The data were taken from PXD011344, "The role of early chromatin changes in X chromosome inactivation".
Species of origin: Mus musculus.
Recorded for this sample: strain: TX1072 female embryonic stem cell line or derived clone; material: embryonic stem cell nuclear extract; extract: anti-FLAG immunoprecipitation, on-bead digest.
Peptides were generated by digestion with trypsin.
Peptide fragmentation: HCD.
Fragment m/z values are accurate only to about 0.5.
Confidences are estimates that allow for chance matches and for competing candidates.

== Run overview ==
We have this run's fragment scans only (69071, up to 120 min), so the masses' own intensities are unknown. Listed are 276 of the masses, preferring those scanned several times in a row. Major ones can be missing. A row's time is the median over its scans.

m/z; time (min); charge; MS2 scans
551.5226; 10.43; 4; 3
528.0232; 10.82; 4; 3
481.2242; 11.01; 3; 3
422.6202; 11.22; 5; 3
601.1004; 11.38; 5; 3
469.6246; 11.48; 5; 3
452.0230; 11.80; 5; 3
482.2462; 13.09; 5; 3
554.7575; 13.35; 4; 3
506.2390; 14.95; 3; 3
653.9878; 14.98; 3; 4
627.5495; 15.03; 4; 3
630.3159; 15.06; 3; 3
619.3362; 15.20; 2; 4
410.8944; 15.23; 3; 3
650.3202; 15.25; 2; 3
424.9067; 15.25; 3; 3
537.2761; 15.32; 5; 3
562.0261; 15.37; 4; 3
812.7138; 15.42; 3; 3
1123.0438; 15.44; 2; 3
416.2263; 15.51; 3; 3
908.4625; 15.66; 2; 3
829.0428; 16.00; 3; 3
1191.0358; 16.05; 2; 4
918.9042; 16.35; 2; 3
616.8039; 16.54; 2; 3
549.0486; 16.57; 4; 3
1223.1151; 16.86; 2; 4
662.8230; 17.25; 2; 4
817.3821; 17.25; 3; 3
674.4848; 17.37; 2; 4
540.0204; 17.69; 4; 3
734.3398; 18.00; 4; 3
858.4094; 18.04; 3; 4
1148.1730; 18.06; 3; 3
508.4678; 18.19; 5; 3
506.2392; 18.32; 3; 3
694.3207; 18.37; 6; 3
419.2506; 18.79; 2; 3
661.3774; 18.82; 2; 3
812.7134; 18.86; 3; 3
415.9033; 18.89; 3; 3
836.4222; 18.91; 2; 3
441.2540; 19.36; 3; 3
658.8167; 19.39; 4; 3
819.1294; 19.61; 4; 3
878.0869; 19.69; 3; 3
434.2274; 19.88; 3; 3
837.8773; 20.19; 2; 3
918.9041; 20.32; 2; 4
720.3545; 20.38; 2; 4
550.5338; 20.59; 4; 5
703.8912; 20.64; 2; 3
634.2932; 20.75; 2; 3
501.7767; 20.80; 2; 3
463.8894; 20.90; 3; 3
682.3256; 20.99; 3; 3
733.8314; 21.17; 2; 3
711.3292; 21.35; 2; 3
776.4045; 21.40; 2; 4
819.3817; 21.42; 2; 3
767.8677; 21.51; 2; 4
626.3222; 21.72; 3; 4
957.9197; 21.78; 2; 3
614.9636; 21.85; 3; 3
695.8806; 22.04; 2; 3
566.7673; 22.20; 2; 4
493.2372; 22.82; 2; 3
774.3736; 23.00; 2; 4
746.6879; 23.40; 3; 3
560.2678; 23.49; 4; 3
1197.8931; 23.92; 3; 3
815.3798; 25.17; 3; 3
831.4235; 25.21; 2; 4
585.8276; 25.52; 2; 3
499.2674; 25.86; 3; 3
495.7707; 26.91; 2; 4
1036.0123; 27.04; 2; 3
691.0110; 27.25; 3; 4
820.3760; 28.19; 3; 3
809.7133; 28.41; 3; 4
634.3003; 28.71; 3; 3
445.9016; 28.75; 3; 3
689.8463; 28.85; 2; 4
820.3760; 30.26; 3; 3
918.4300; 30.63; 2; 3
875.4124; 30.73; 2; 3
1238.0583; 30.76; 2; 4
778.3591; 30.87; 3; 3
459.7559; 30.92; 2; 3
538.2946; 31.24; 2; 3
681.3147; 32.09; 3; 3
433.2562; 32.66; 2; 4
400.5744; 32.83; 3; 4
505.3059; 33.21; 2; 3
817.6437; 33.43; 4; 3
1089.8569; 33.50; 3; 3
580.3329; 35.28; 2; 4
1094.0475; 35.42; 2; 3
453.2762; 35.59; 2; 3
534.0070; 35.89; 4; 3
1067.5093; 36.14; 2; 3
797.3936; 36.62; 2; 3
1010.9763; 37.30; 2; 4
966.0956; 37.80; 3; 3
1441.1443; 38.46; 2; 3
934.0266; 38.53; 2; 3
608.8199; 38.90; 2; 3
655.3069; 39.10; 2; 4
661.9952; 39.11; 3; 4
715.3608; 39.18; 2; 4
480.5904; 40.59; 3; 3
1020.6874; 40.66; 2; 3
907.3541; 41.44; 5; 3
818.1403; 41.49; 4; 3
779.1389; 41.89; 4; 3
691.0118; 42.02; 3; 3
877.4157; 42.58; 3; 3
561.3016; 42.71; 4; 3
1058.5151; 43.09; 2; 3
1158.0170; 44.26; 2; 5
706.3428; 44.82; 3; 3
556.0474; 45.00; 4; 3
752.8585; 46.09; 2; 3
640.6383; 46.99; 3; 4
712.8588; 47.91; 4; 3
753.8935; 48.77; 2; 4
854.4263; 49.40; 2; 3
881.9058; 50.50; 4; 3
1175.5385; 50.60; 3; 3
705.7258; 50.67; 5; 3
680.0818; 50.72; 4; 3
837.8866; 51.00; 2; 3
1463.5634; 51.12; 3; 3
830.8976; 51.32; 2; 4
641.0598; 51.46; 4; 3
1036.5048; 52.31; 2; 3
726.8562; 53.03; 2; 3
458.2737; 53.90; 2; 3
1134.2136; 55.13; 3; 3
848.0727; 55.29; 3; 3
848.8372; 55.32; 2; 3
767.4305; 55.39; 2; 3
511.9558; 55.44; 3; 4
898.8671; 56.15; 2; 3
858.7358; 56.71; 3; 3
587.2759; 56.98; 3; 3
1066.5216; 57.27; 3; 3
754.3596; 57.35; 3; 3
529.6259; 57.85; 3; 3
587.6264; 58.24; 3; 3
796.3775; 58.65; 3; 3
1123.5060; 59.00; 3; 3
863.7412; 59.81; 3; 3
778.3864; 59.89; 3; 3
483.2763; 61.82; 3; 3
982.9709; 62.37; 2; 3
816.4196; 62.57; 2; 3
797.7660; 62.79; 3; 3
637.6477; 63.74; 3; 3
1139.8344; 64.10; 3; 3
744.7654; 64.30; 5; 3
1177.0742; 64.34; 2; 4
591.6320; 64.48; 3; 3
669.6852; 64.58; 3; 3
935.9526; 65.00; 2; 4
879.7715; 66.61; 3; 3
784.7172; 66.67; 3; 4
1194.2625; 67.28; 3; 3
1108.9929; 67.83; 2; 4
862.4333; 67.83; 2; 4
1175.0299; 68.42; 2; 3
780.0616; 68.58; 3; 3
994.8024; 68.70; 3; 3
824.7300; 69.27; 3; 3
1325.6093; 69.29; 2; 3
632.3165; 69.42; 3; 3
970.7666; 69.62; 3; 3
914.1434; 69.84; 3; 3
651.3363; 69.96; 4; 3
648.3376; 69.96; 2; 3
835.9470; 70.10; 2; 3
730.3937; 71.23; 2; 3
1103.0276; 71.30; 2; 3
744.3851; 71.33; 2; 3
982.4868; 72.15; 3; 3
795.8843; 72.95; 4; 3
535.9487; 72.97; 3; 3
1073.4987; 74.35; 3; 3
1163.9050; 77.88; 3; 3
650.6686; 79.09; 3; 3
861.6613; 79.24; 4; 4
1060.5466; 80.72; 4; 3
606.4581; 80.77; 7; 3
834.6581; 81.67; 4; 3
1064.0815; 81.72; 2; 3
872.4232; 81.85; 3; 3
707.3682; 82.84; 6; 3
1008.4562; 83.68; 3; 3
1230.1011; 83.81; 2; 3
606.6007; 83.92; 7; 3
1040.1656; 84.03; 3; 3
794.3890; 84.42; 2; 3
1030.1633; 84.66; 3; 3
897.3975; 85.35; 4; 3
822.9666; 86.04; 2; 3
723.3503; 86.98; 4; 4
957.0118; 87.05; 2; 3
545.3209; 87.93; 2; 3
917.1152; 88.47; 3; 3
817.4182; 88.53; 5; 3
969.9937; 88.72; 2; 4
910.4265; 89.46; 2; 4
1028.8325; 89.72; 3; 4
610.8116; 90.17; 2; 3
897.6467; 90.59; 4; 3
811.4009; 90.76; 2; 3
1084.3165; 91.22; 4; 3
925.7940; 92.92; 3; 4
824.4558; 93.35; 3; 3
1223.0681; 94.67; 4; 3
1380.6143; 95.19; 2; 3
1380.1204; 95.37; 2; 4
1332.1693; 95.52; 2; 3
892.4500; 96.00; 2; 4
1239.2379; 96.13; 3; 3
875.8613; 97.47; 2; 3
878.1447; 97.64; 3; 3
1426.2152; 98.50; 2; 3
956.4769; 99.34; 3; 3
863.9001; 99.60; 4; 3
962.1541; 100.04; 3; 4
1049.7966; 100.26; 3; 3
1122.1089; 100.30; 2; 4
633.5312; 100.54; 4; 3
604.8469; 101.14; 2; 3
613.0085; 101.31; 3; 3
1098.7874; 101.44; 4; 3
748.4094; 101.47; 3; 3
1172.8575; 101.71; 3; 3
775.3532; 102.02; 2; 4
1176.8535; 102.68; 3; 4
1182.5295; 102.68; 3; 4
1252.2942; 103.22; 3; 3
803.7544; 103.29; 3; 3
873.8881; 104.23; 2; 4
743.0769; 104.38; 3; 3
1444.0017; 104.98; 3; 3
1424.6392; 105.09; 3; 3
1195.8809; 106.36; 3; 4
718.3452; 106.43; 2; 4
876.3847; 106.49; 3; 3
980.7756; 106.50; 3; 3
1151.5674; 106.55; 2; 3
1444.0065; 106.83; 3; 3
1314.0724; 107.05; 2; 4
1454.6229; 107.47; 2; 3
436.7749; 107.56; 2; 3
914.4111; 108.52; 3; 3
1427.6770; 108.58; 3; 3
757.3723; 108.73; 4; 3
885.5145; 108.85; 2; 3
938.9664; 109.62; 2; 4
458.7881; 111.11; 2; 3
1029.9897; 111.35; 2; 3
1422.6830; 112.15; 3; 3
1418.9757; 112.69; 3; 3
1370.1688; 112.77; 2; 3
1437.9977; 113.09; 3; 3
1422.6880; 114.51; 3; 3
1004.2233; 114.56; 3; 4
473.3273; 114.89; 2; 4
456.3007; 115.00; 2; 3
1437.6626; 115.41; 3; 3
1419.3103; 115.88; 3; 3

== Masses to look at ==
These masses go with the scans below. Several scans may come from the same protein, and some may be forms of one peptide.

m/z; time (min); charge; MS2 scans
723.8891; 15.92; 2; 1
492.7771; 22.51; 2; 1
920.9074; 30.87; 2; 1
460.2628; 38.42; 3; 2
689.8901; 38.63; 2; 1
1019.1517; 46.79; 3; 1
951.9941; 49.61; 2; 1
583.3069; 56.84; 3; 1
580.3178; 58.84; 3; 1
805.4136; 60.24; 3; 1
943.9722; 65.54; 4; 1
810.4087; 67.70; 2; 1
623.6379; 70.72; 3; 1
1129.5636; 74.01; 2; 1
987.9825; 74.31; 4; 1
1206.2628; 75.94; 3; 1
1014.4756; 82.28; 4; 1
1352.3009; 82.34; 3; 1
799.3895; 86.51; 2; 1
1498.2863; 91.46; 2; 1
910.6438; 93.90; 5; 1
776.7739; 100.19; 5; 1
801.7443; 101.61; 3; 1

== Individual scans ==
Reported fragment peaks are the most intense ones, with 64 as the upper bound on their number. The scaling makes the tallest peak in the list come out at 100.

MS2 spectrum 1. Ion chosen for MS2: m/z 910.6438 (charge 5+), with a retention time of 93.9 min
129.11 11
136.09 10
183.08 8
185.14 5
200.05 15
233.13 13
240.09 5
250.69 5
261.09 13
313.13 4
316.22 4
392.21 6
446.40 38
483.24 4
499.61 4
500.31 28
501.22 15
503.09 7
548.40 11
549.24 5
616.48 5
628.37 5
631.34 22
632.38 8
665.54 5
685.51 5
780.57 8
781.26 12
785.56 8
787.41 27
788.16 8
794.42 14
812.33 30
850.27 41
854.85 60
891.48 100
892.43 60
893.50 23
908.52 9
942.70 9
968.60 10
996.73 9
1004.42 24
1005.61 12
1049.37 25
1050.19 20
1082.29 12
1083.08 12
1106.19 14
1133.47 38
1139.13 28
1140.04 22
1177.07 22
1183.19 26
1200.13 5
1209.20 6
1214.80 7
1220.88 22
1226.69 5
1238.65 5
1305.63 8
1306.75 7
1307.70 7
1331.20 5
Peaks accounted for: 136.09: Y immonium, 183.08: b(2)-NH3, 200.05: b(2), 250.69: y(4) 2+, 313.13: b(3), 316.22: y(5) 2+, 446.40: y(7) 2+, 483.24: y(4)-NH3, 500.31: y(4), 631.34: y(5), 632.38: y(5) isotope, 685.51: b(13) 2+, 781.26: b(21) 3+, 785.56: b(15) 2+, 794.42: y(6), 891.48: y(7), 892.43: y(7) isotope, 1004.42: y(8), 1005.61: y(8) isotope, 1049.37: b(27) 3+ or b(19) 2+, 1082.29: b(28) 3+, 1226.69: y(20) 2+, 1305.63: y(11), 1306.75: y(11) isotope
Rank 1: AQLDNKTDSTGTHSLYTTYKDFELMFHVSTLLPYMPNNR
Posterior probability: 90%
Source protein: Signal-induced proliferation-associated 1-like protein 2 (Sipa1l2, Q80TE4)

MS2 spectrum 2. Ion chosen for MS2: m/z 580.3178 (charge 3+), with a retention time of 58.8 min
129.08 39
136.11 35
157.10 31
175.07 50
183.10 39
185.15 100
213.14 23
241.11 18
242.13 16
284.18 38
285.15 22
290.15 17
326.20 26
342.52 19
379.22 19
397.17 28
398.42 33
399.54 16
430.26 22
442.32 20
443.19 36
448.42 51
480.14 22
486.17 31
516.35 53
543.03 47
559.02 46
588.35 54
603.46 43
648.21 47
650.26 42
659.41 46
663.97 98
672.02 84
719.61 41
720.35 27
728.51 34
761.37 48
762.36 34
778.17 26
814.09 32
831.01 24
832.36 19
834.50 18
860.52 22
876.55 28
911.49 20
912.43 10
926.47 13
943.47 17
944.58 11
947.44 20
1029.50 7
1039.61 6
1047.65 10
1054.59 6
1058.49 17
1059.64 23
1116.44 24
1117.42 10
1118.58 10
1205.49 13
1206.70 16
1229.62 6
Peaks accounted for: 157.10: a(2) or y(1)-H2O, 175.07: y(1), 185.15: b(2), 284.18: b(3), 430.26: y(4), 448.42: y(12) 3+, 486.17: y(13) 3+, 516.35: b(5)-H2O, 588.35: y(6), 603.46: y(11) 2+, 659.41: y(7), 672.02: y(12) 2+, 728.51: y(13) 2+, 778.17: y(14) 2+, 911.49: y(9), 912.43: y(9) isotope, 943.47: b(8), 944.58: b(8) isotope, 1058.49: y(10), 1205.49: y(11)
Rank 1: LAVIHFFDHASAALAR
Posterior probability: 99%
Source protein: Germinal-center associated nuclear protein (Mcm3ap, Q9WUU9)

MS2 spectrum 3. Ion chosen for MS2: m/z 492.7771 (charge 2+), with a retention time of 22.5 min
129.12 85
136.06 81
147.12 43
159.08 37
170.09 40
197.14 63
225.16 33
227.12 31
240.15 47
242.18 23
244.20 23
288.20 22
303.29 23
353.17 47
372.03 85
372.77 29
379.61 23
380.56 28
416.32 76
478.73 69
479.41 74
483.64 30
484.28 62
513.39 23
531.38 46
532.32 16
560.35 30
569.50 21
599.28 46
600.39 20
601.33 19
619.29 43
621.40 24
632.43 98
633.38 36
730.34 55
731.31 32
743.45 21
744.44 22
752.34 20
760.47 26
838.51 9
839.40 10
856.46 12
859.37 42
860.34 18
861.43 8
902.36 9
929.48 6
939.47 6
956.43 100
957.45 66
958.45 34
Peaks accounted for: 129.12: y(1)-H2O, 147.12: y(1), 197.14: a(2), 225.16: b(2), 303.29: y(2), 353.17: b(3), 416.32: y(3), 483.64: precursor-H2O 2+, 513.39: y(4)-H2O, 531.38: y(4), 532.32: y(4) isotope, 632.43: y(5), 633.38: y(5) isotope, 743.45: y(6)-NH3, 760.47: y(6), 838.51: b(7), 856.46: y(7)-NH3
Rank 1: [-17.0265]-QLQTDLRK
Posterior probability: 99%
Source protein: Signal-induced proliferation-associated 1-like protein 2 (Sipa1l2, Q80TE4)

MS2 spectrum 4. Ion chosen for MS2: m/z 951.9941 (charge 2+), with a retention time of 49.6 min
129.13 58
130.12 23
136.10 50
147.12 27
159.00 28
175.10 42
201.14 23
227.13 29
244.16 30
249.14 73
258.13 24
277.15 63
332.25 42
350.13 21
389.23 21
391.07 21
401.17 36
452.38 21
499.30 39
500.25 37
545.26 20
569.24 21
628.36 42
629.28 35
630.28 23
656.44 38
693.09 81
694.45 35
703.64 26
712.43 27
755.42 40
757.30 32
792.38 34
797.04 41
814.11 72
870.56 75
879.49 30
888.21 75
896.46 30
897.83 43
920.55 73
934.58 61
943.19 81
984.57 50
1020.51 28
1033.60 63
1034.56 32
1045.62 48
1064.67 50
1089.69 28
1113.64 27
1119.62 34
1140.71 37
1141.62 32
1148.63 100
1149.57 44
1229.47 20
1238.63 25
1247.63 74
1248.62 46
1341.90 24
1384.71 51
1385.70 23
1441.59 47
Peaks accounted for: 129.13: y(1)-H2O, 147.12: y(1), 249.14: a(2), 277.15: b(2), 628.36: a(5), 656.44: b(5), 693.09: y(11) 2+, 755.42: b(6), 792.38: y(5), 814.11: y(13) 2+, 870.56: b(7) or y(14) 2+, 920.55: y(7), 943.19: precursor-H2O 2+, 1033.60: y(8), 1034.56: y(8) isotope, 1148.63: y(9), 1149.57: y(9) isotope, 1247.63: y(10), 1248.62: y(10) isotope, 1384.71: y(11), 1385.70: y(11) isotope
Rank 1: YIIEHVDLGAYYYRK
Posterior probability: 99%
Source protein: Signal-induced proliferation-associated 1-like protein 2 (Sipa1l2, Q80TE4)

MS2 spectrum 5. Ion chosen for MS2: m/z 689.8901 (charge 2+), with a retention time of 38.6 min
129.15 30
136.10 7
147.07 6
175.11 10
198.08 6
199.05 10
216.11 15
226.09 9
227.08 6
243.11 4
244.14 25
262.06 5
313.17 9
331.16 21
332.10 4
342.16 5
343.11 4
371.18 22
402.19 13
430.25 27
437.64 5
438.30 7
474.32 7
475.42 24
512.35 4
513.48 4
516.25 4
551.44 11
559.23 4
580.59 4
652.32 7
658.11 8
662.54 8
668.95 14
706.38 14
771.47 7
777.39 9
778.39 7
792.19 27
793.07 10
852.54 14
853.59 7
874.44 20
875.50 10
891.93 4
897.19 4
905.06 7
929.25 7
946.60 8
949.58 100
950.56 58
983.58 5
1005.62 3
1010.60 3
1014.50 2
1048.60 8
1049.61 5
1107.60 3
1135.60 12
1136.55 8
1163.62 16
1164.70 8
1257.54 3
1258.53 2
Peaks accounted for: 129.15: y(1)-H2O, 147.07: y(1), 198.08: b(2)-H2O, 199.05: b(2)-NH3, 216.11: b(2), 226.09: y(2)-H2O, 244.14: y(2), 313.17: b(3)-H2O, 331.16: b(3), 402.19: a(4), 430.25: b(4), 475.42: y(9) 2+, 551.44: y(5), 771.47: b(7), 852.54: y(8), 853.59: y(8) isotope, 949.58: y(9), 950.56: y(9) isotope, 1005.62: b(10)-NH3, 1048.60: y(10), 1049.61: y(10) isotope, 1107.60: a(11), 1135.60: b(11), 1136.55: b(11) isotope, 1163.62: y(11), 1164.70: y(11) isotope
Rank 1: SKDVPPFGPPIPK
Posterior probability: 99%
Source protein: Signal-induced proliferation-associated 1-like protein 2 (Sipa1l2, Q80TE4)

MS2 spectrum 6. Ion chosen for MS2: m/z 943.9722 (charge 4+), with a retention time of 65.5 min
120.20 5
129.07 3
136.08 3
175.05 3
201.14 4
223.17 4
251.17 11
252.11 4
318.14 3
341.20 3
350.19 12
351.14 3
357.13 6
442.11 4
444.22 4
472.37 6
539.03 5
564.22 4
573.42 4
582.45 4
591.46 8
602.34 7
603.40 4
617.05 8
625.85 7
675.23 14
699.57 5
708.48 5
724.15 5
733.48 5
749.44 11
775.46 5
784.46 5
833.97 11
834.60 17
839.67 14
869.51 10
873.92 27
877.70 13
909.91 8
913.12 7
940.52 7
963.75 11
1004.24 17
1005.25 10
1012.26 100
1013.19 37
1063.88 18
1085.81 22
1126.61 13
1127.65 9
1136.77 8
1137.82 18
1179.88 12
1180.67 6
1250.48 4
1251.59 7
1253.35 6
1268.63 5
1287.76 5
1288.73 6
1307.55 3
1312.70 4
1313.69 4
Peaks accounted for: 120.20: F immonium, 175.05: y(1), 357.13: y(3)-H2O, 444.22: b(4), 472.37: y(4), 591.46: b(12) 2+, 602.34: b(6), 675.23: y(20) 3+, 708.48: b(14) 2+, 749.44: b(7), 833.97: y(16) 2+, 877.70: y(17) 2+, 913.12: y(18) 2+, 963.75: y(19) 2+, 1012.26: y(20) 2+, 1085.81: y(21) 2+, 1126.61: y(10), 1127.65: y(10) isotope, 1179.88: y(23) 2+, 1251.59: b(13)-NH3, 1253.35: y(24) 2+, 1268.63: b(13), 1312.70: y(12), 1313.69: y(12) isotope
Rank 1: RVSTSAFGSSNSSFSTFPTASPGSLGEPFPANKPSLR
Posterior probability: 99%
Source protein: Germinal-center associated nuclear protein (Mcm3ap, Q9WUU9)

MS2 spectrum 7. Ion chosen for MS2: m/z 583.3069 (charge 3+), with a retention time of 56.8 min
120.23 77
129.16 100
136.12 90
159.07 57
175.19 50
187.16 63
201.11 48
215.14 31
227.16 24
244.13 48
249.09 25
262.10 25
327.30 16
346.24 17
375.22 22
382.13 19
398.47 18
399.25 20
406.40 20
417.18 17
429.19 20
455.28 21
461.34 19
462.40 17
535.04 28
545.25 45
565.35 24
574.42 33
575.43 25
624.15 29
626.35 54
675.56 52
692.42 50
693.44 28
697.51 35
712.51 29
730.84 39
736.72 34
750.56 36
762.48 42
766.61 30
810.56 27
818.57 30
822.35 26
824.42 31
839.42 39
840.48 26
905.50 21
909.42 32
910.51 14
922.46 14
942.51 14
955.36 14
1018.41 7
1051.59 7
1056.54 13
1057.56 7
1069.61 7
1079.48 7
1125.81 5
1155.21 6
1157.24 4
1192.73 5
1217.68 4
Peaks accounted for: 120.23: F immonium, 159.07: W immonium, 346.24: y(3), 382.13: y(7) 2+, 455.28: y(8) 2+, 461.34: y(4), 574.42: y(5), 675.56: y(6), 692.42: b(5), 693.44: b(5) isotope, 736.72: y(12) 2+, 762.48: y(7), 810.56: y(13) 2+, 822.35: b(6)-NH3, 839.42: b(6), 840.48: b(6) isotope, 909.42: y(8), 910.51: y(8) isotope, 1056.54: y(9) or b(8)-NH3
Rank 1: KFTEWFFSTIDKKA
Posterior probability: 99%
Source protein: Signal-induced proliferation-associated 1-like protein 2 (Sipa1l2, Q80TE4)

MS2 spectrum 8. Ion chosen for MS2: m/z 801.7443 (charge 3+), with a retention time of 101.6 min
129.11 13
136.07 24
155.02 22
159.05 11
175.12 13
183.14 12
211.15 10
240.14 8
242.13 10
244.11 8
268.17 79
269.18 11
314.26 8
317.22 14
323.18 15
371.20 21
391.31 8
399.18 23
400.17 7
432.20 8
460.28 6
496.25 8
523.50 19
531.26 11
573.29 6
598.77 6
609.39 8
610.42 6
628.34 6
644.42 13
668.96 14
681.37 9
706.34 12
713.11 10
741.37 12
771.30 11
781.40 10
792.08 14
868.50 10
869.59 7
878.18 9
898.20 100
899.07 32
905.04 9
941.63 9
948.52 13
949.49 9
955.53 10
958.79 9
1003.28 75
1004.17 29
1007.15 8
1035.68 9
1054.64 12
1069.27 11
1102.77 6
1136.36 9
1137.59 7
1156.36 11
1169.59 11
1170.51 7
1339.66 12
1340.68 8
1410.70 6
Peaks accounted for: 155.02: b(2), 159.05: W immonium, 175.12: y(1), 240.14: a(3), 268.17: b(3), 317.22: y(3), 371.20: a(4), 391.31: y(7) 2+, 399.18: b(4), 400.17: b(4) isotope, 432.20: y(4), 496.25: b(5), 531.26: y(5), 609.39: b(6), 644.42: y(6), 706.34: b(7) or y(13) 2+, 741.37: y(14) 2+, 781.40: y(7), 792.08: y(15) 2+, 868.50: y(8), 898.20: y(17) 2+, 1003.28: y(19) 2+, 1054.64: y(9), 1169.59: y(10), 1170.51: y(10) isotope, 1339.66: y(12), 1340.68: y(12) isotope, 1410.70: y(13)
Rank 1: PGLMPLPDTAAGLDWSHLVDAAR
Posterior probability: 99%
Source protein: Signal-induced proliferation-associated 1-like protein 2 (Sipa1l2, Q80TE4)

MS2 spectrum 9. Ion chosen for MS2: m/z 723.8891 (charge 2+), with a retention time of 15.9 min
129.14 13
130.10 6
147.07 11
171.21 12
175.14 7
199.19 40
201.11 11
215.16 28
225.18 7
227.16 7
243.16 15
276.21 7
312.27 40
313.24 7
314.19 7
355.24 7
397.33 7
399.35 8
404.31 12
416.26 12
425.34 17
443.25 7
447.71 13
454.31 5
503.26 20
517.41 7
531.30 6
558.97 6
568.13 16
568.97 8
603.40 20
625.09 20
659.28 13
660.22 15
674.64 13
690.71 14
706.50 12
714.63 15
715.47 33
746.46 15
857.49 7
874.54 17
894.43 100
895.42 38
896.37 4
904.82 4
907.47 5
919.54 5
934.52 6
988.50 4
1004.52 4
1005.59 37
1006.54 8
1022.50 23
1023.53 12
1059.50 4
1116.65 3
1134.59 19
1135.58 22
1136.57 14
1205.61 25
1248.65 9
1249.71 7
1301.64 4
Peaks accounted for: 171.21: a(2), 175.14: y(1), 199.19: b(2), 312.27: b(3), 397.33: a(4), 416.26: y(4), 425.34: b(4), 447.71: y(8) 2+, 531.30: y(5), 625.09: y(11) 2+, 660.22: y(6), 674.64: y(12) 2+, 894.43: y(8), 895.42: y(8) isotope, 1004.52: y(9)-H2O, 1022.50: y(9), 1023.53: y(9) isotope, 1135.58: y(10), 1136.57: y(10) isotope, 1248.65: y(11), 1249.71: y(11) isotope
Rank 1: VVIIQPHEDGSPR
Posterior probability: 99%
Source protein: Signal-induced proliferation-associated 1-like protein 2 (Sipa1l2, Q80TE4)

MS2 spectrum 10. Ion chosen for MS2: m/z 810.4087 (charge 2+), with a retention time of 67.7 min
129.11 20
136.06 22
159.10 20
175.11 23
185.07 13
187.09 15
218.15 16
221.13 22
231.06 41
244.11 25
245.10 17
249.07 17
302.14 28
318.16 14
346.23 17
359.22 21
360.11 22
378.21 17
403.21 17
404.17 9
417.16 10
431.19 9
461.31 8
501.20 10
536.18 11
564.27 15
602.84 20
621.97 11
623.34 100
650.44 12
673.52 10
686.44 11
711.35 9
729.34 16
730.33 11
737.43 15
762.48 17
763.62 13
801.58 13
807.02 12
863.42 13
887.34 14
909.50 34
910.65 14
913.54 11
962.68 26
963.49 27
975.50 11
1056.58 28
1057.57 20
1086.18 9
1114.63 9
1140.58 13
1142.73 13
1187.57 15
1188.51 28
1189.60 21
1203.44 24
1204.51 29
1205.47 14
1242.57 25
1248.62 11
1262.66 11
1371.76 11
Against scan 7, this peptide measures about 128.10 Da lighter. Recurring here: scan 7's y(3), y(4), y(7) and y(8). Shifted by that mass: scan 7's b(5) to 564.27 (b(4) here), b(6) to 711.35 (b(5) here).
Peaks accounted for: 159.10: W immonium, 218.15: y(2), 221.13: a(2), 231.06: b(2)-H2O, 249.07: b(2), 346.23: y(3), 360.11: b(3)-H2O, 378.21: b(3), 461.31: y(4), 536.18: a(4), 564.27: b(4), 621.97: y(10) 2+, 686.44: y(11) 2+, 711.35: b(5), 762.48: y(7), 801.58: precursor-H2O 2+, 909.50: y(8), 910.65: y(8) isotope, 1056.58: y(9), 1057.57: y(9) isotope, 1242.57: y(10), 1371.76: y(11)
Rank 1: FTEWFFSTIDKKA
Posterior probability: 99%
Source protein: Signal-induced proliferation-associated 1-like protein 2 (Sipa1l2, Q80TE4)

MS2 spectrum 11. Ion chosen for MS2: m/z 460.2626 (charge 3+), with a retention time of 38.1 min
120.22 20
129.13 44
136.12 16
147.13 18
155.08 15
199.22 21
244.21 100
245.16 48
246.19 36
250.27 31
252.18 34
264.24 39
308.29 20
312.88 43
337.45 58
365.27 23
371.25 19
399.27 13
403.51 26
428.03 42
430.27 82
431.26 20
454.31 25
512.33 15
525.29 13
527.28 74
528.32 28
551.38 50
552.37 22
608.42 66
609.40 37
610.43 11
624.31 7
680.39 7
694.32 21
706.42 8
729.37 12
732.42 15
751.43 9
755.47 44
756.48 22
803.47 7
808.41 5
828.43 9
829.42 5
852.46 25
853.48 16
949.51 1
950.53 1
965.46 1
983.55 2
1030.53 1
The same neutral mass as scan 5, in a different charge state and at about the same time. Recurring here: that scan's b(4), y(1), y(2), y(5), y(8) and y(9).
Peaks accounted for: 120.22: F immonium, 129.13: y(1)-H2O, 147.13: y(1), 199.22: b(2)-NH3, 244.21: y(2), 264.24: b(5) 2+, 312.88: b(6) 2+, 430.27: b(4), 431.26: b(4) isotope, 454.31: y(4), 525.29: y(10) 2+, 527.28: b(5), 528.32: b(5) isotope, 551.38: y(5), 552.37: y(5) isotope, 608.42: y(6), 624.31: b(6), 755.47: y(7), 756.48: y(7) isotope, 828.43: b(8), 829.42: b(8) isotope, 852.46: y(8), 853.48: y(8) isotope, 949.51: y(9)
Rank 1: SKDVPPFGPPIPK
Posterior probability: 99%
Source protein: Signal-induced proliferation-associated 1-like protein 2 (Sipa1l2, Q80TE4)

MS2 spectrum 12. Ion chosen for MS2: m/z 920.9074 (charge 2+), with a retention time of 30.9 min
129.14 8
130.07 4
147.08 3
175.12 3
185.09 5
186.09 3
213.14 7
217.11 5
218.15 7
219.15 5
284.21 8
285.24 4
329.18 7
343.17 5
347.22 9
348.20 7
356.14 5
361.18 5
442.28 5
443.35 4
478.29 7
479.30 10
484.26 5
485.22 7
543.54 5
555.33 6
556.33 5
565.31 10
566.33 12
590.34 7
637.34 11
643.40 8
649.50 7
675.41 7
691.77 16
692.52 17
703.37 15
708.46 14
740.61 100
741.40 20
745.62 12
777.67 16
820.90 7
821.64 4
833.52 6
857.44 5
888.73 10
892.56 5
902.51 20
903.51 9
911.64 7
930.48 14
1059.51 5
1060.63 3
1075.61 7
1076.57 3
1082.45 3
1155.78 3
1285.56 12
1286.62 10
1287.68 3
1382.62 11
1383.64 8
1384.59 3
Peaks accounted for: 175.12: y(1), 217.11: b(2), 343.17: b(4)-H2O, 361.18: b(4), 555.33: b(6), 643.40: y(11) 2+, 691.77: y(12) 2+, 740.61: y(13) 2+, 833.52: y(7), 892.56: b(9)-H2O, 911.64: precursor-H2O 2+, 930.48: y(8), 1059.51: y(9), 1060.63: y(9) isotope, 1285.56: y(11), 1286.62: y(11) isotope, 1382.62: y(12), 1383.64: y(12) isotope
Rank 1: SEGSPPPEEPEVTECPR isolated at M+1
Posterior probability: 99%
Source protein: Signal-induced proliferation-associated 1-like protein 2 (Sipa1l2, Q80TE4)

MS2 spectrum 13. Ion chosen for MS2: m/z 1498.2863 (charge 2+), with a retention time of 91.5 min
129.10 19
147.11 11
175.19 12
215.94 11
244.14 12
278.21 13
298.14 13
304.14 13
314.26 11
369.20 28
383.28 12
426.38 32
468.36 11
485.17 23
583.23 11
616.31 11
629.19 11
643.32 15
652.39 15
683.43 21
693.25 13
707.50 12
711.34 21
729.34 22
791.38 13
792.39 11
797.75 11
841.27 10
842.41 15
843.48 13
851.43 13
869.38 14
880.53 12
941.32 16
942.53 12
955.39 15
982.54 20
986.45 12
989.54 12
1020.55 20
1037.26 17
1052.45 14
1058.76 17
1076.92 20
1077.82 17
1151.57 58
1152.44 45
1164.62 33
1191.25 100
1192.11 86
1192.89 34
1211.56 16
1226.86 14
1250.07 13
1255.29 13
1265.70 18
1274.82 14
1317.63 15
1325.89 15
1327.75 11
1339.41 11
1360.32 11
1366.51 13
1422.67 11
Peaks accounted for: 147.11: a(2), 175.19: y(1) or b(2), 369.20: y(3), 383.28: b(4)-H2O, 583.23: y(5), 652.39: y(6)-H2O, 711.34: b(7)-H2O, 729.34: b(7), 842.41: b(8), 1151.57: b(11)-NH3, 1152.44: b(11)-NH3 isotope, 1164.62: y(10), 1265.70: y(11)
Rank 1: SSILEQALPNDILFSTTPPYHSTLPPR isolated at M+1
Posterior probability: 75%
Source protein: Signal-induced proliferation-associated 1-like protein 2 (Sipa1l2, Q80TE4), if the peptide is right

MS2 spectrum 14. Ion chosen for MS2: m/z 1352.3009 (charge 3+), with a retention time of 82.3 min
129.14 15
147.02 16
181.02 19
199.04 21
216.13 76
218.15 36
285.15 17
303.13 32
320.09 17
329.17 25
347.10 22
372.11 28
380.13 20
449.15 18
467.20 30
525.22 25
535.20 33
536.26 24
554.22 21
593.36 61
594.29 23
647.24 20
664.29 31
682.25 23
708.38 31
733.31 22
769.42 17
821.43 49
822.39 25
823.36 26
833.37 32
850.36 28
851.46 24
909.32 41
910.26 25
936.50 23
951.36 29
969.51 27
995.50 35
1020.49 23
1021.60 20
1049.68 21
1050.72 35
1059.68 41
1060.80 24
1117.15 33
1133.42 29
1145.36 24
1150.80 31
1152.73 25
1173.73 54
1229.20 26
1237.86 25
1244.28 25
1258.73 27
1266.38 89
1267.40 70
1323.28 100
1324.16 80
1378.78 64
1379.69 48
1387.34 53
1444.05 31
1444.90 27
Peaks accounted for: 129.14: y(1)-H2O, 147.02: y(1), 199.04: b(2)-NH3, 216.13: b(2), 218.15: y(2), 285.15: b(3)-H2O, 303.13: b(3), 329.17: y(3)-H2O, 347.10: y(3), 372.11: b(4)-H2O, 525.22: a(5) or y(9) 2+, 535.20: b(5)-H2O, 593.36: y(5), 594.29: y(5) isotope, 664.29: b(6)-H2O, 682.25: b(6), 708.38: y(6), 769.42: b(7), 821.43: y(7), 822.39: y(7) isotope, 850.36: b(8)-H2O, 936.50: y(8), 951.36: b(9)-H2O, 969.51: b(9), 1049.68: y(9), 1173.73: y(20) 2+, 1237.86: y(21) 2+, 1266.38: y(22) 2+, 1323.28: y(23) 2+, 1387.34: y(24) 2+, 1444.05: y(25) 2+
Rank 1: SQSSYESVTSIIQNGQNDQGDRQPEEQLDLDFVEAK
Posterior probability: 99%
Source protein: Signal-induced proliferation-associated 1-like protein 2 (Sipa1l2, Q80TE4)

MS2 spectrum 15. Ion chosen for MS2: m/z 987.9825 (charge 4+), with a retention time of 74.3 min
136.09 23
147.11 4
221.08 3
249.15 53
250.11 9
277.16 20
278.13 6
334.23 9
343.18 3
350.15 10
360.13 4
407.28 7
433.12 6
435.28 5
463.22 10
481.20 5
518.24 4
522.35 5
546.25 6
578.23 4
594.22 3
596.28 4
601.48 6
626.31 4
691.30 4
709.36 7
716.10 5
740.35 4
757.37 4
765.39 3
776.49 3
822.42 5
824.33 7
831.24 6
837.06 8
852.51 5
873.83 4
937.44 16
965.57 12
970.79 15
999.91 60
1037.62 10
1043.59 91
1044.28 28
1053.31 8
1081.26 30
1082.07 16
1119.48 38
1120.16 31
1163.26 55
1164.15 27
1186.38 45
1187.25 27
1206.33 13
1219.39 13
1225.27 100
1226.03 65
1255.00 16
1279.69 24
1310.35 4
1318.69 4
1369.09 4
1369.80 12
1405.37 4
Peaks accounted for: 136.09: Y immonium, 147.11: y(1), 249.15: a(2), 277.16: b(2), 334.23: b(3), 407.28: y(3), 435.28: a(4), 463.22: b(4), 522.35: y(4), 594.22: b(5), 601.48: y(10) 2+, 691.30: b(6)-H2O, 709.36: b(6), 716.10: y(12) 2+, 765.39: y(6), 822.42: b(7), 837.06: y(23) 3+, 852.51: y(7), 965.57: y(8), 970.79: y(27) 3+, 999.91: y(28) 3+, 1043.59: y(29) 3+ or y(19)-H2O 2+, 1081.26: y(30) 3+, 1119.48: y(31) 3+, 1163.26: y(32) 3+, 1186.38: y(22) 2+, 1206.33: y(33) 3+, 1225.27: y(34) 3+, 1255.00: y(23) 2+, 1279.69: y(35) 3+, 1318.69: y(24) 2+, 1369.09: y(25) 2+
Rank 1: IYGEMDIMSTATQHPAVVGDSVSETQHVLSKDDFLK
Posterior probability: 99%
Source protein: Signal-induced proliferation-associated 1-like protein 2 (Sipa1l2, Q80TE4)

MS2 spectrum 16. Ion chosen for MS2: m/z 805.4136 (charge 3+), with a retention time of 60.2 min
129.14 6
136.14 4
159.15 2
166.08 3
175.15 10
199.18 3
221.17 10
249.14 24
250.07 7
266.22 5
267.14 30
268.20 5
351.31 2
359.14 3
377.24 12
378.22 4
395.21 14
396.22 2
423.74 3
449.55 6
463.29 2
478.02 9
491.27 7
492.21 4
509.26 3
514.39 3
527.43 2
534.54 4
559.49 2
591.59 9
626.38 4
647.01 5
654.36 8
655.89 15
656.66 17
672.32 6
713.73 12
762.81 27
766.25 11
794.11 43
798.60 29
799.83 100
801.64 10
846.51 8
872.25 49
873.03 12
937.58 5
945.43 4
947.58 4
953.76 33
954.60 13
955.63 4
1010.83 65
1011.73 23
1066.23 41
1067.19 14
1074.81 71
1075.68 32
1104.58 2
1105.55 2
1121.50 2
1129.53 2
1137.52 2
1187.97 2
Peaks accounted for: 136.14: Y immonium, 175.15: y(1), 249.14: b(2)-H2O, 266.22: y(4) 2+, 267.14: b(2), 377.24: b(3)-H2O, 395.21: b(3), 396.22: b(3) isotope, 478.02: y(9) 2+, 491.27: b(4)-H2O, 509.26: b(4), 534.54: y(10) 2+, 591.59: y(11) 2+, 647.01: y(12)-H2O 2+, 654.36: b(5)-H2O, 655.89: y(12) 2+, 672.32: b(5), 713.73: y(13) 2+, 762.81: y(20) 3+, 798.60: y(15) 2+, 872.25: y(16) 2+, 937.58: y(9)-NH3, 953.76: y(17) 2+, 954.60: y(9), 955.63: y(9) isotope, 1010.83: y(18) 2+, 1074.81: y(19) 2+, 1104.58: b(9), 1105.55: b(9) isotope
Rank 1: EHQNYFGIDENLGPVAVSIRR
Posterior probability: 99%
Source protein: Signal-induced proliferation-associated 1-like protein 2 (Sipa1l2, Q80TE4)

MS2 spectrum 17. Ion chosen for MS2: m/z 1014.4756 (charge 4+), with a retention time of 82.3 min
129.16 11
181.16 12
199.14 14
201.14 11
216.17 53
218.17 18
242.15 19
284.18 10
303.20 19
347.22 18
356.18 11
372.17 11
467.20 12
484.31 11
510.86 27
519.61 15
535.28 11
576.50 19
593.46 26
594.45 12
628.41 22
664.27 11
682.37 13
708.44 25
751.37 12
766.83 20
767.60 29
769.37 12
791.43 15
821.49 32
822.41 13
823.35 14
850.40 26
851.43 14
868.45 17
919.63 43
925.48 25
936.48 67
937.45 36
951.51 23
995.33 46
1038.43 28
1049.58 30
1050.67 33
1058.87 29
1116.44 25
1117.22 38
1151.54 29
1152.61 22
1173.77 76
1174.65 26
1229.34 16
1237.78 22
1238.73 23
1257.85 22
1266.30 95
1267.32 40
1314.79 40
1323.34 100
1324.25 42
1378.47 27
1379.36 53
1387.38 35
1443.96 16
The same neutral mass as scan 14, at another charge and at about the same time. Recurring here: that scan's y(8), y(9), y(20) 2+, y(21) 2+, y(22) 2+, y(23) 2+, y(24) 2+ and y(25) 2+.
Peaks accounted for: 129.16: y(1)-H2O, 199.14: b(2)-NH3, 201.14: y(2)-NH3, 216.17: b(2), 218.17: y(2), 303.20: b(3), 347.22: y(3), 372.17: b(4)-H2O, 535.28: b(5)-H2O, 593.46: y(5), 594.45: y(5) isotope, 664.27: b(6)-H2O, 682.37: b(6), 708.44: y(6), 751.37: b(7)-H2O, 766.83: y(13) 2+, 769.37: b(7), 791.43: b(15) 2+, 821.49: y(7), 822.41: y(7) isotope, 850.40: b(8)-H2O, 868.45: b(8), 925.48: y(24) 3+, 936.48: y(8), 937.45: y(8) isotope, 951.51: b(9)-H2O, 1038.43: b(10)-H2O, 1049.58: y(9), 1058.87: y(18) 2+, 1116.44: y(19) 2+, 1151.54: b(11)-H2O, 1152.61: b(11)-H2O isotope, 1173.77: y(20) 2+, 1237.78: y(21) 2+, 1266.30: y(22) 2+, 1323.34: y(23) 2+, 1387.38: y(24) 2+, 1443.96: y(25) 2+
Rank 1: SQSSYESVTSIIQNGQNDQGDRQPEEQLDLDFVEAK
Posterior probability: 99%
Source protein: Signal-induced proliferation-associated 1-like protein 2 (Sipa1l2, Q80TE4)

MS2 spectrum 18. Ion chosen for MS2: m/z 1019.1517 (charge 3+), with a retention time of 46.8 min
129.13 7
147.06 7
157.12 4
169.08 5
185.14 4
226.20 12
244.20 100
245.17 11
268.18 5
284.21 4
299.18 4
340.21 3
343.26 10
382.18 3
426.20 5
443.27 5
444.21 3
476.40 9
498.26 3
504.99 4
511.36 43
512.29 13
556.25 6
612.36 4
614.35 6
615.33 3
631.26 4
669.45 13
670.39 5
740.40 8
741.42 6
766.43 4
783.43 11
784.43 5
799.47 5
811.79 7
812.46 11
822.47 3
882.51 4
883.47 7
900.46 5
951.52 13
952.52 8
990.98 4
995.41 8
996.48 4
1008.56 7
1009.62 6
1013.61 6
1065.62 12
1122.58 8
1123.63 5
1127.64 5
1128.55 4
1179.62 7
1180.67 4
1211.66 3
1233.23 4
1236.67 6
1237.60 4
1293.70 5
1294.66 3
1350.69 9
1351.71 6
Peaks accounted for: 129.13: y(1)-H2O, 147.06: y(1), 157.12: a(2), 185.14: b(2), 226.20: y(2)-H2O, 244.20: y(2), 299.18: b(3), 343.26: y(3), 426.20: b(5)-NH3, 443.27: b(5), 476.40: y(10) 2+, 511.36: y(5), 512.29: y(5) isotope, 556.25: b(6)-H2O, 612.36: y(6), 614.35: b(7)-NH3, 631.26: b(7), 669.45: y(7), 670.39: y(7) isotope, 740.40: y(18) 2+, 766.43: y(8)-NH3, 783.43: y(8), 784.43: y(8) isotope, 799.47: b(9), 883.47: b(10)-NH3, 900.46: b(10), 951.52: y(10), 952.52: y(10) isotope, 1008.56: y(11), 1009.62: y(11) isotope, 1065.62: y(12), 1122.58: y(13), 1123.63: y(13) isotope, 1127.64: b(12), 1128.55: b(12) isotope, 1179.62: y(14), 1180.67: y(14) isotope, 1211.66: b(13)-NH3, 1236.67: y(15), 1237.60: y(15) isotope, 1293.70: y(16), 1294.66: y(16) isotope, 1350.69: y(17) or y(31) 2+
Rank 1: AINGSMGPATLNTSSSSEGGGGGGGPANGTPAVPK
Posterior probability: 99%
Source protein: Signal-induced proliferation-associated 1-like protein 2 (Sipa1l2, Q80TE4)

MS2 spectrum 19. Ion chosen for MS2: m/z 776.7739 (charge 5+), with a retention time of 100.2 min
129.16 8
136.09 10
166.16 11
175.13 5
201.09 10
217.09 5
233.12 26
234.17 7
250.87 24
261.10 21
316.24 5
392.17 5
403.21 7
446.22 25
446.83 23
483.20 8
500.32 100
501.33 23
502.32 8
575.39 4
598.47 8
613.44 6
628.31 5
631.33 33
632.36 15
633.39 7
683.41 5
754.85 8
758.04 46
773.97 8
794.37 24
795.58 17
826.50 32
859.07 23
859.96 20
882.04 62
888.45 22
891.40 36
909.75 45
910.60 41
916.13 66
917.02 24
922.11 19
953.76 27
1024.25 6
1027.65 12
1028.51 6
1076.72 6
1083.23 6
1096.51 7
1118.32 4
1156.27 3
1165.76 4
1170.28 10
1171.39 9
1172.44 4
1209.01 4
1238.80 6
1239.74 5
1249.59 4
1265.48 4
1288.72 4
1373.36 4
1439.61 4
Compared with scan 1, the neutral mass is about 669.35 Da lighter. The peaks in common include scan 1's y(4), y(4) 2+, y(5), y(5) 2+, y(6), y(7) and y(7) 2+. Shifted by that mass, divided by the ion's charge: scan 1's b(28) 3+ to 859.07 (b(22) 3+ here).
Peaks accounted for: 136.09: Y immonium, 175.13: y(1), 217.09: b(2), 250.87: y(4) 2+, 316.24: y(5) 2+, 403.21: y(3), 446.22: y(7) 2+, 483.20: y(4)-NH3, 500.32: y(4), 501.33: y(4) isotope, 613.44: y(5)-H2O, 631.33: y(5), 632.36: y(5) isotope, 794.37: y(6), 826.50: b(21) 3+, 859.07: b(22) 3+, 888.45: b(23) 3+, 891.40: y(7), 909.75: b(16) 2+, 922.11: b(24) 3+, 1170.28: b(20) 2+, 1238.80: b(21) 2+, 1265.48: b(12), 1373.36: b(24)-H2O 2+
Rank 1: TDSTGTHSLYTTYKDFELMFHVSTLLPYMPNNR
Posterior probability: 99%
Source protein: Signal-induced proliferation-associated 1-like protein 2 (Sipa1l2, Q80TE4)

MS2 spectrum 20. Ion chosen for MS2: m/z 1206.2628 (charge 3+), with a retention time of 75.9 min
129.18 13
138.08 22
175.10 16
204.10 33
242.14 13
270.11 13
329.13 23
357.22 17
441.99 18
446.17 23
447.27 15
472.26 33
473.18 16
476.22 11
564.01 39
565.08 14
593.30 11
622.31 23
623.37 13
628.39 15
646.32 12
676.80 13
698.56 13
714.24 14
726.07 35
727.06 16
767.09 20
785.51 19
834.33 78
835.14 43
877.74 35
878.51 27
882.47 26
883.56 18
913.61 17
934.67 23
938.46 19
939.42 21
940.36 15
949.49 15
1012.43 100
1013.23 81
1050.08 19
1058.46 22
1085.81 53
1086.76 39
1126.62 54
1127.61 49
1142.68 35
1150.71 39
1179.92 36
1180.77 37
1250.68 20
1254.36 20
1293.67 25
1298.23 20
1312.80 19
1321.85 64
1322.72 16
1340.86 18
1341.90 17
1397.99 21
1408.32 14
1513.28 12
Compared with scan 6, this peptide measures about 156.09 Da lighter. Shared peaks include that scan's y(1), y(4), y(10), y(12), y(17) 2+, y(20) 2+, y(21) 2+ and y(23) 2+. Moved by the same mass: scan 6's b(6) to 446.17 (b(5) here), b(7) to 593.30 (b(6) here).
Peaks accounted for: 175.10: y(1), 270.11: b(3)-H2O or y(2)-H2O, 357.22: y(3)-H2O or b(4)-H2O, 441.99: y(8) 2+, 446.17: b(5), 472.26: y(4), 564.01: y(10) 2+, 593.30: b(6), 622.31: a(7), 628.39: y(11) 2+, 714.24: y(6), 785.51: y(7), 877.74: y(17) 2+, 882.47: y(8), 883.56: y(8) isotope, 938.46: b(10), 1012.43: y(20) 2+, 1085.81: y(21) 2+, 1126.62: y(10), 1179.92: y(23) 2+, 1312.80: y(12)
Rank 1: VSTSAFGSSNSSFSTFPTASPGSLGEPFPANKPSLR
Posterior probability: 90%
Source protein: Germinal-center associated nuclear protein (Mcm3ap, Q9WUU9)

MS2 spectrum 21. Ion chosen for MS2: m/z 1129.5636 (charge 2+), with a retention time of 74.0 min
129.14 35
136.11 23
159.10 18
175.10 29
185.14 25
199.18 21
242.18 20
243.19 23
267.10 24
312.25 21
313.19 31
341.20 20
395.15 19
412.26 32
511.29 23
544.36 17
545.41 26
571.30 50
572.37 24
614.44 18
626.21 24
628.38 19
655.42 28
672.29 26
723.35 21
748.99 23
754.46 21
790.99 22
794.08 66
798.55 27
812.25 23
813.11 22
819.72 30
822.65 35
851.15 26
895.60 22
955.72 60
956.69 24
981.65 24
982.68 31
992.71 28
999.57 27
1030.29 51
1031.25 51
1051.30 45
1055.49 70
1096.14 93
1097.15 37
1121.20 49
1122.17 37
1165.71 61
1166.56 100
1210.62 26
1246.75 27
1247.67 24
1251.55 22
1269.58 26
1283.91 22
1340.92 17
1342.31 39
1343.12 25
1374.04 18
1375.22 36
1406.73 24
Against scan 16, the neutral mass is about 156.11 Da lighter. The peaks in common include that scan's b(2), b(3), b(5) and y(1). Shifted by that mass, divided by the ion's charge: scan 16's y(9) to 798.55 (y(8) here), y(16) 2+ to 794.08 (y(15) 2+ here).
Peaks accounted for: 136.11: Y immonium, 175.10: y(1), 267.10: b(2), 395.15: b(3), 545.41: y(5), 655.42: b(5)-NH3, 672.29: b(5), 794.08: y(15) 2+, 798.55: y(8), 1269.58: y(12)
Rank 1: EHQNYFGIDENLGPVAVSIR
Posterior probability: 90%
Source protein: Signal-induced proliferation-associated 1-like protein 2 (Sipa1l2, Q80TE4)

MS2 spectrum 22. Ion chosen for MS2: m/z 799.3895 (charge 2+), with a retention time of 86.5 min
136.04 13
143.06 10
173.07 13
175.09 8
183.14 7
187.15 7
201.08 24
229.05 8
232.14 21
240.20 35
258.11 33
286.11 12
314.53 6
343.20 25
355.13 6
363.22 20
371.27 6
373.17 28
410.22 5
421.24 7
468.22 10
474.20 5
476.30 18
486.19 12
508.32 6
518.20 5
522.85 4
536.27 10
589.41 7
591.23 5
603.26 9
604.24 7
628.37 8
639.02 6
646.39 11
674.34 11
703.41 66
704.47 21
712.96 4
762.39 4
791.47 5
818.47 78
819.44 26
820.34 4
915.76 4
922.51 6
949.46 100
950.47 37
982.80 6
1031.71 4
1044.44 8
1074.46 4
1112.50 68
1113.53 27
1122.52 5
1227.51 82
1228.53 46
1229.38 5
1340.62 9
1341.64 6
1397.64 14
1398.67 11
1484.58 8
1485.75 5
Peaks accounted for: 136.04: Y immonium, 173.07: a(2), 175.09: y(1), 183.14: b(2)-H2O, 201.08: b(2), 232.14: y(2), 240.20: b(3)-H2O, 258.11: b(3), 343.20: a(4), 363.22: y(3), 371.27: b(4), 468.22: b(5)-H2O, 476.30: y(4), 486.19: b(5), 589.41: y(5), 628.37: y(6)-H2O, 646.39: y(6), 703.41: y(7), 704.47: y(7) isotope, 762.39: b(7)-H2O, 818.47: y(8), 819.44: y(8) isotope, 949.46: y(9), 950.47: y(9) isotope, 1112.50: y(10), 1113.53: y(10) isotope, 1122.52: b(11), 1227.51: y(11), 1228.53: y(11) isotope, 1340.62: y(12), 1341.64: y(12) isotope, 1397.64: y(13), 1398.67: y(13) isotope, 1484.58: y(14), 1485.75: y(14) isotope
Rank 1: ISGLDYMDGGLLMGR
Posterior probability: 99%
Source protein: Signal-induced proliferation-associated 1-like protein 2 (Sipa1l2, Q80TE4)

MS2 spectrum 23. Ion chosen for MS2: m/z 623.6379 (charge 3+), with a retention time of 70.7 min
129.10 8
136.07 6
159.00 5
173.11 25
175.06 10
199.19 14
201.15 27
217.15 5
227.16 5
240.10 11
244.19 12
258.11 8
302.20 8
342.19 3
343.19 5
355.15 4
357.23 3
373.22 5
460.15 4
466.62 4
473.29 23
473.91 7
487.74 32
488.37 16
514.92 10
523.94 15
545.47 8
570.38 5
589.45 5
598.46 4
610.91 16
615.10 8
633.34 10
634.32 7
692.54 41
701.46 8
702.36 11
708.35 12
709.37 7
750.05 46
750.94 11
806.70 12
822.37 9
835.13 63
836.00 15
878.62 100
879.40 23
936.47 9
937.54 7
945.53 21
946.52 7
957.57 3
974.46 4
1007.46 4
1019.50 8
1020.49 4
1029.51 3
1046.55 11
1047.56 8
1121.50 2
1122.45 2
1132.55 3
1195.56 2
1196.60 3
Compared with scan 22, the neutral mass is about 271.13 Da heavier. Recurring here: scan 22's b(2), b(3) and y(1). Shifted by that mass: scan 22's y(7) to 974.46 (y(9) here).
Peaks accounted for: 136.07: Y immonium, 173.11: a(2), 175.06: y(1), 201.15: b(2), 240.10: b(3)-H2O, 258.11: b(3), 343.19: a(4), 487.74: y(9) 2+, 545.47: y(10) 2+, 610.91: y(11) 2+, 692.54: y(12) 2+, 750.05: y(13) 2+, 806.70: y(14) 2+, 835.13: y(15) 2+, 878.62: y(16) 2+, 957.57: y(9)-NH3, 974.46: y(9)
Rank 1: ISGLDYMDGGLLMGRDR
Posterior probability: 99%
Source protein: Signal-induced proliferation-associated 1-like protein 2 (Sipa1l2, Q80TE4)

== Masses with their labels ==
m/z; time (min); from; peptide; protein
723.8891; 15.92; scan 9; VVIIQPHEDGSPR; Sipa1l2
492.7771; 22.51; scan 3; [-17.0265]-QLQTDLRK; Sipa1l2
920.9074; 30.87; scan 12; SEGSPPPEEPEVTECPR isolated at M+1; Sipa1l2
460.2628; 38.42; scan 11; SKDVPPFGPPIPK; Sipa1l2
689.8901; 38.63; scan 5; SKDVPPFGPPIPK; Sipa1l2
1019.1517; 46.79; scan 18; AINGSMGPATLNTSSSSEGGGGGGGPANGTPAVPK; Sipa1l2
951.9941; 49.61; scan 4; YIIEHVDLGAYYYRK; Sipa1l2
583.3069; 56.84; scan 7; KFTEWFFSTIDKKA; Sipa1l2
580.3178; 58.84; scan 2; LAVIHFFDHASAALAR; Mcm3ap
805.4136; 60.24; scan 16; EHQNYFGIDENLGPVAVSIRR; Sipa1l2
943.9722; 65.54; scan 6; RVSTSAFGSSNSSFSTFPTASPGSLGEPFPANKPSLR; Mcm3ap
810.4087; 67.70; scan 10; FTEWFFSTIDKKA; Sipa1l2
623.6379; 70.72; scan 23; ISGLDYMDGGLLMGRDR; Sipa1l2
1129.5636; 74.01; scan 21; EHQNYFGIDENLGPVAVSIR; Sipa1l2
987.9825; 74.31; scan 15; IYGEMDIMSTATQHPAVVGDSVSETQHVLSKDDFLK; Sipa1l2
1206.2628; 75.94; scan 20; VSTSAFGSSNSSFSTFPTASPGSLGEPFPANKPSLR; Mcm3ap
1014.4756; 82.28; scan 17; SQSSYESVTSIIQNGQNDQGDRQPEEQLDLDFVEAK; Sipa1l2
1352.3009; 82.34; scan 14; SQSSYESVTSIIQNGQNDQGDRQPEEQLDLDFVEAK; Sipa1l2
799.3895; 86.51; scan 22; ISGLDYMDGGLLMGR; Sipa1l2
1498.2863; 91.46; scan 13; SSILEQALPNDILFSTTPPYHSTLPPR isolated at M+1 (uncertain); Sipa1l2, if the peptide is right
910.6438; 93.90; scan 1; AQLDNKTDSTGTHSLYTTYKDFELMFHVSTLLPYMPNNR; Sipa1l2
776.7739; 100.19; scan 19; TDSTGTHSLYTTYKDFELMFHVSTLLPYMPNNR; Sipa1l2
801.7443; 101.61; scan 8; PGLMPLPDTAAGLDWSHLVDAAR; Sipa1l2

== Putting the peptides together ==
- Scans 1, 3, 4, 5, 7, 8, 9, 10, 11, 12, 14, 15, 16, 17, 18, 19, 21, 22 and 23: 17 peptides of Signal-induced proliferation-associated 1-like protein 2 (Sipa1l2, Q80TE4). These scans cover residues 40-74, 104-139, 259-275, 476-490, 496-516, 656-694, 755-767, 1020-1032, 1403-1455, 1562-1584, 1667-1674 and 1709-1722 of its 1722 residues. Scan 13 may belong here too.
- Scans 2, 6 and 20: 3 peptides of Germinal-center associated nuclear protein (Mcm3ap, Q9WUU9). These scans cover residues 230-266 and 467-482 of its 1971 residues.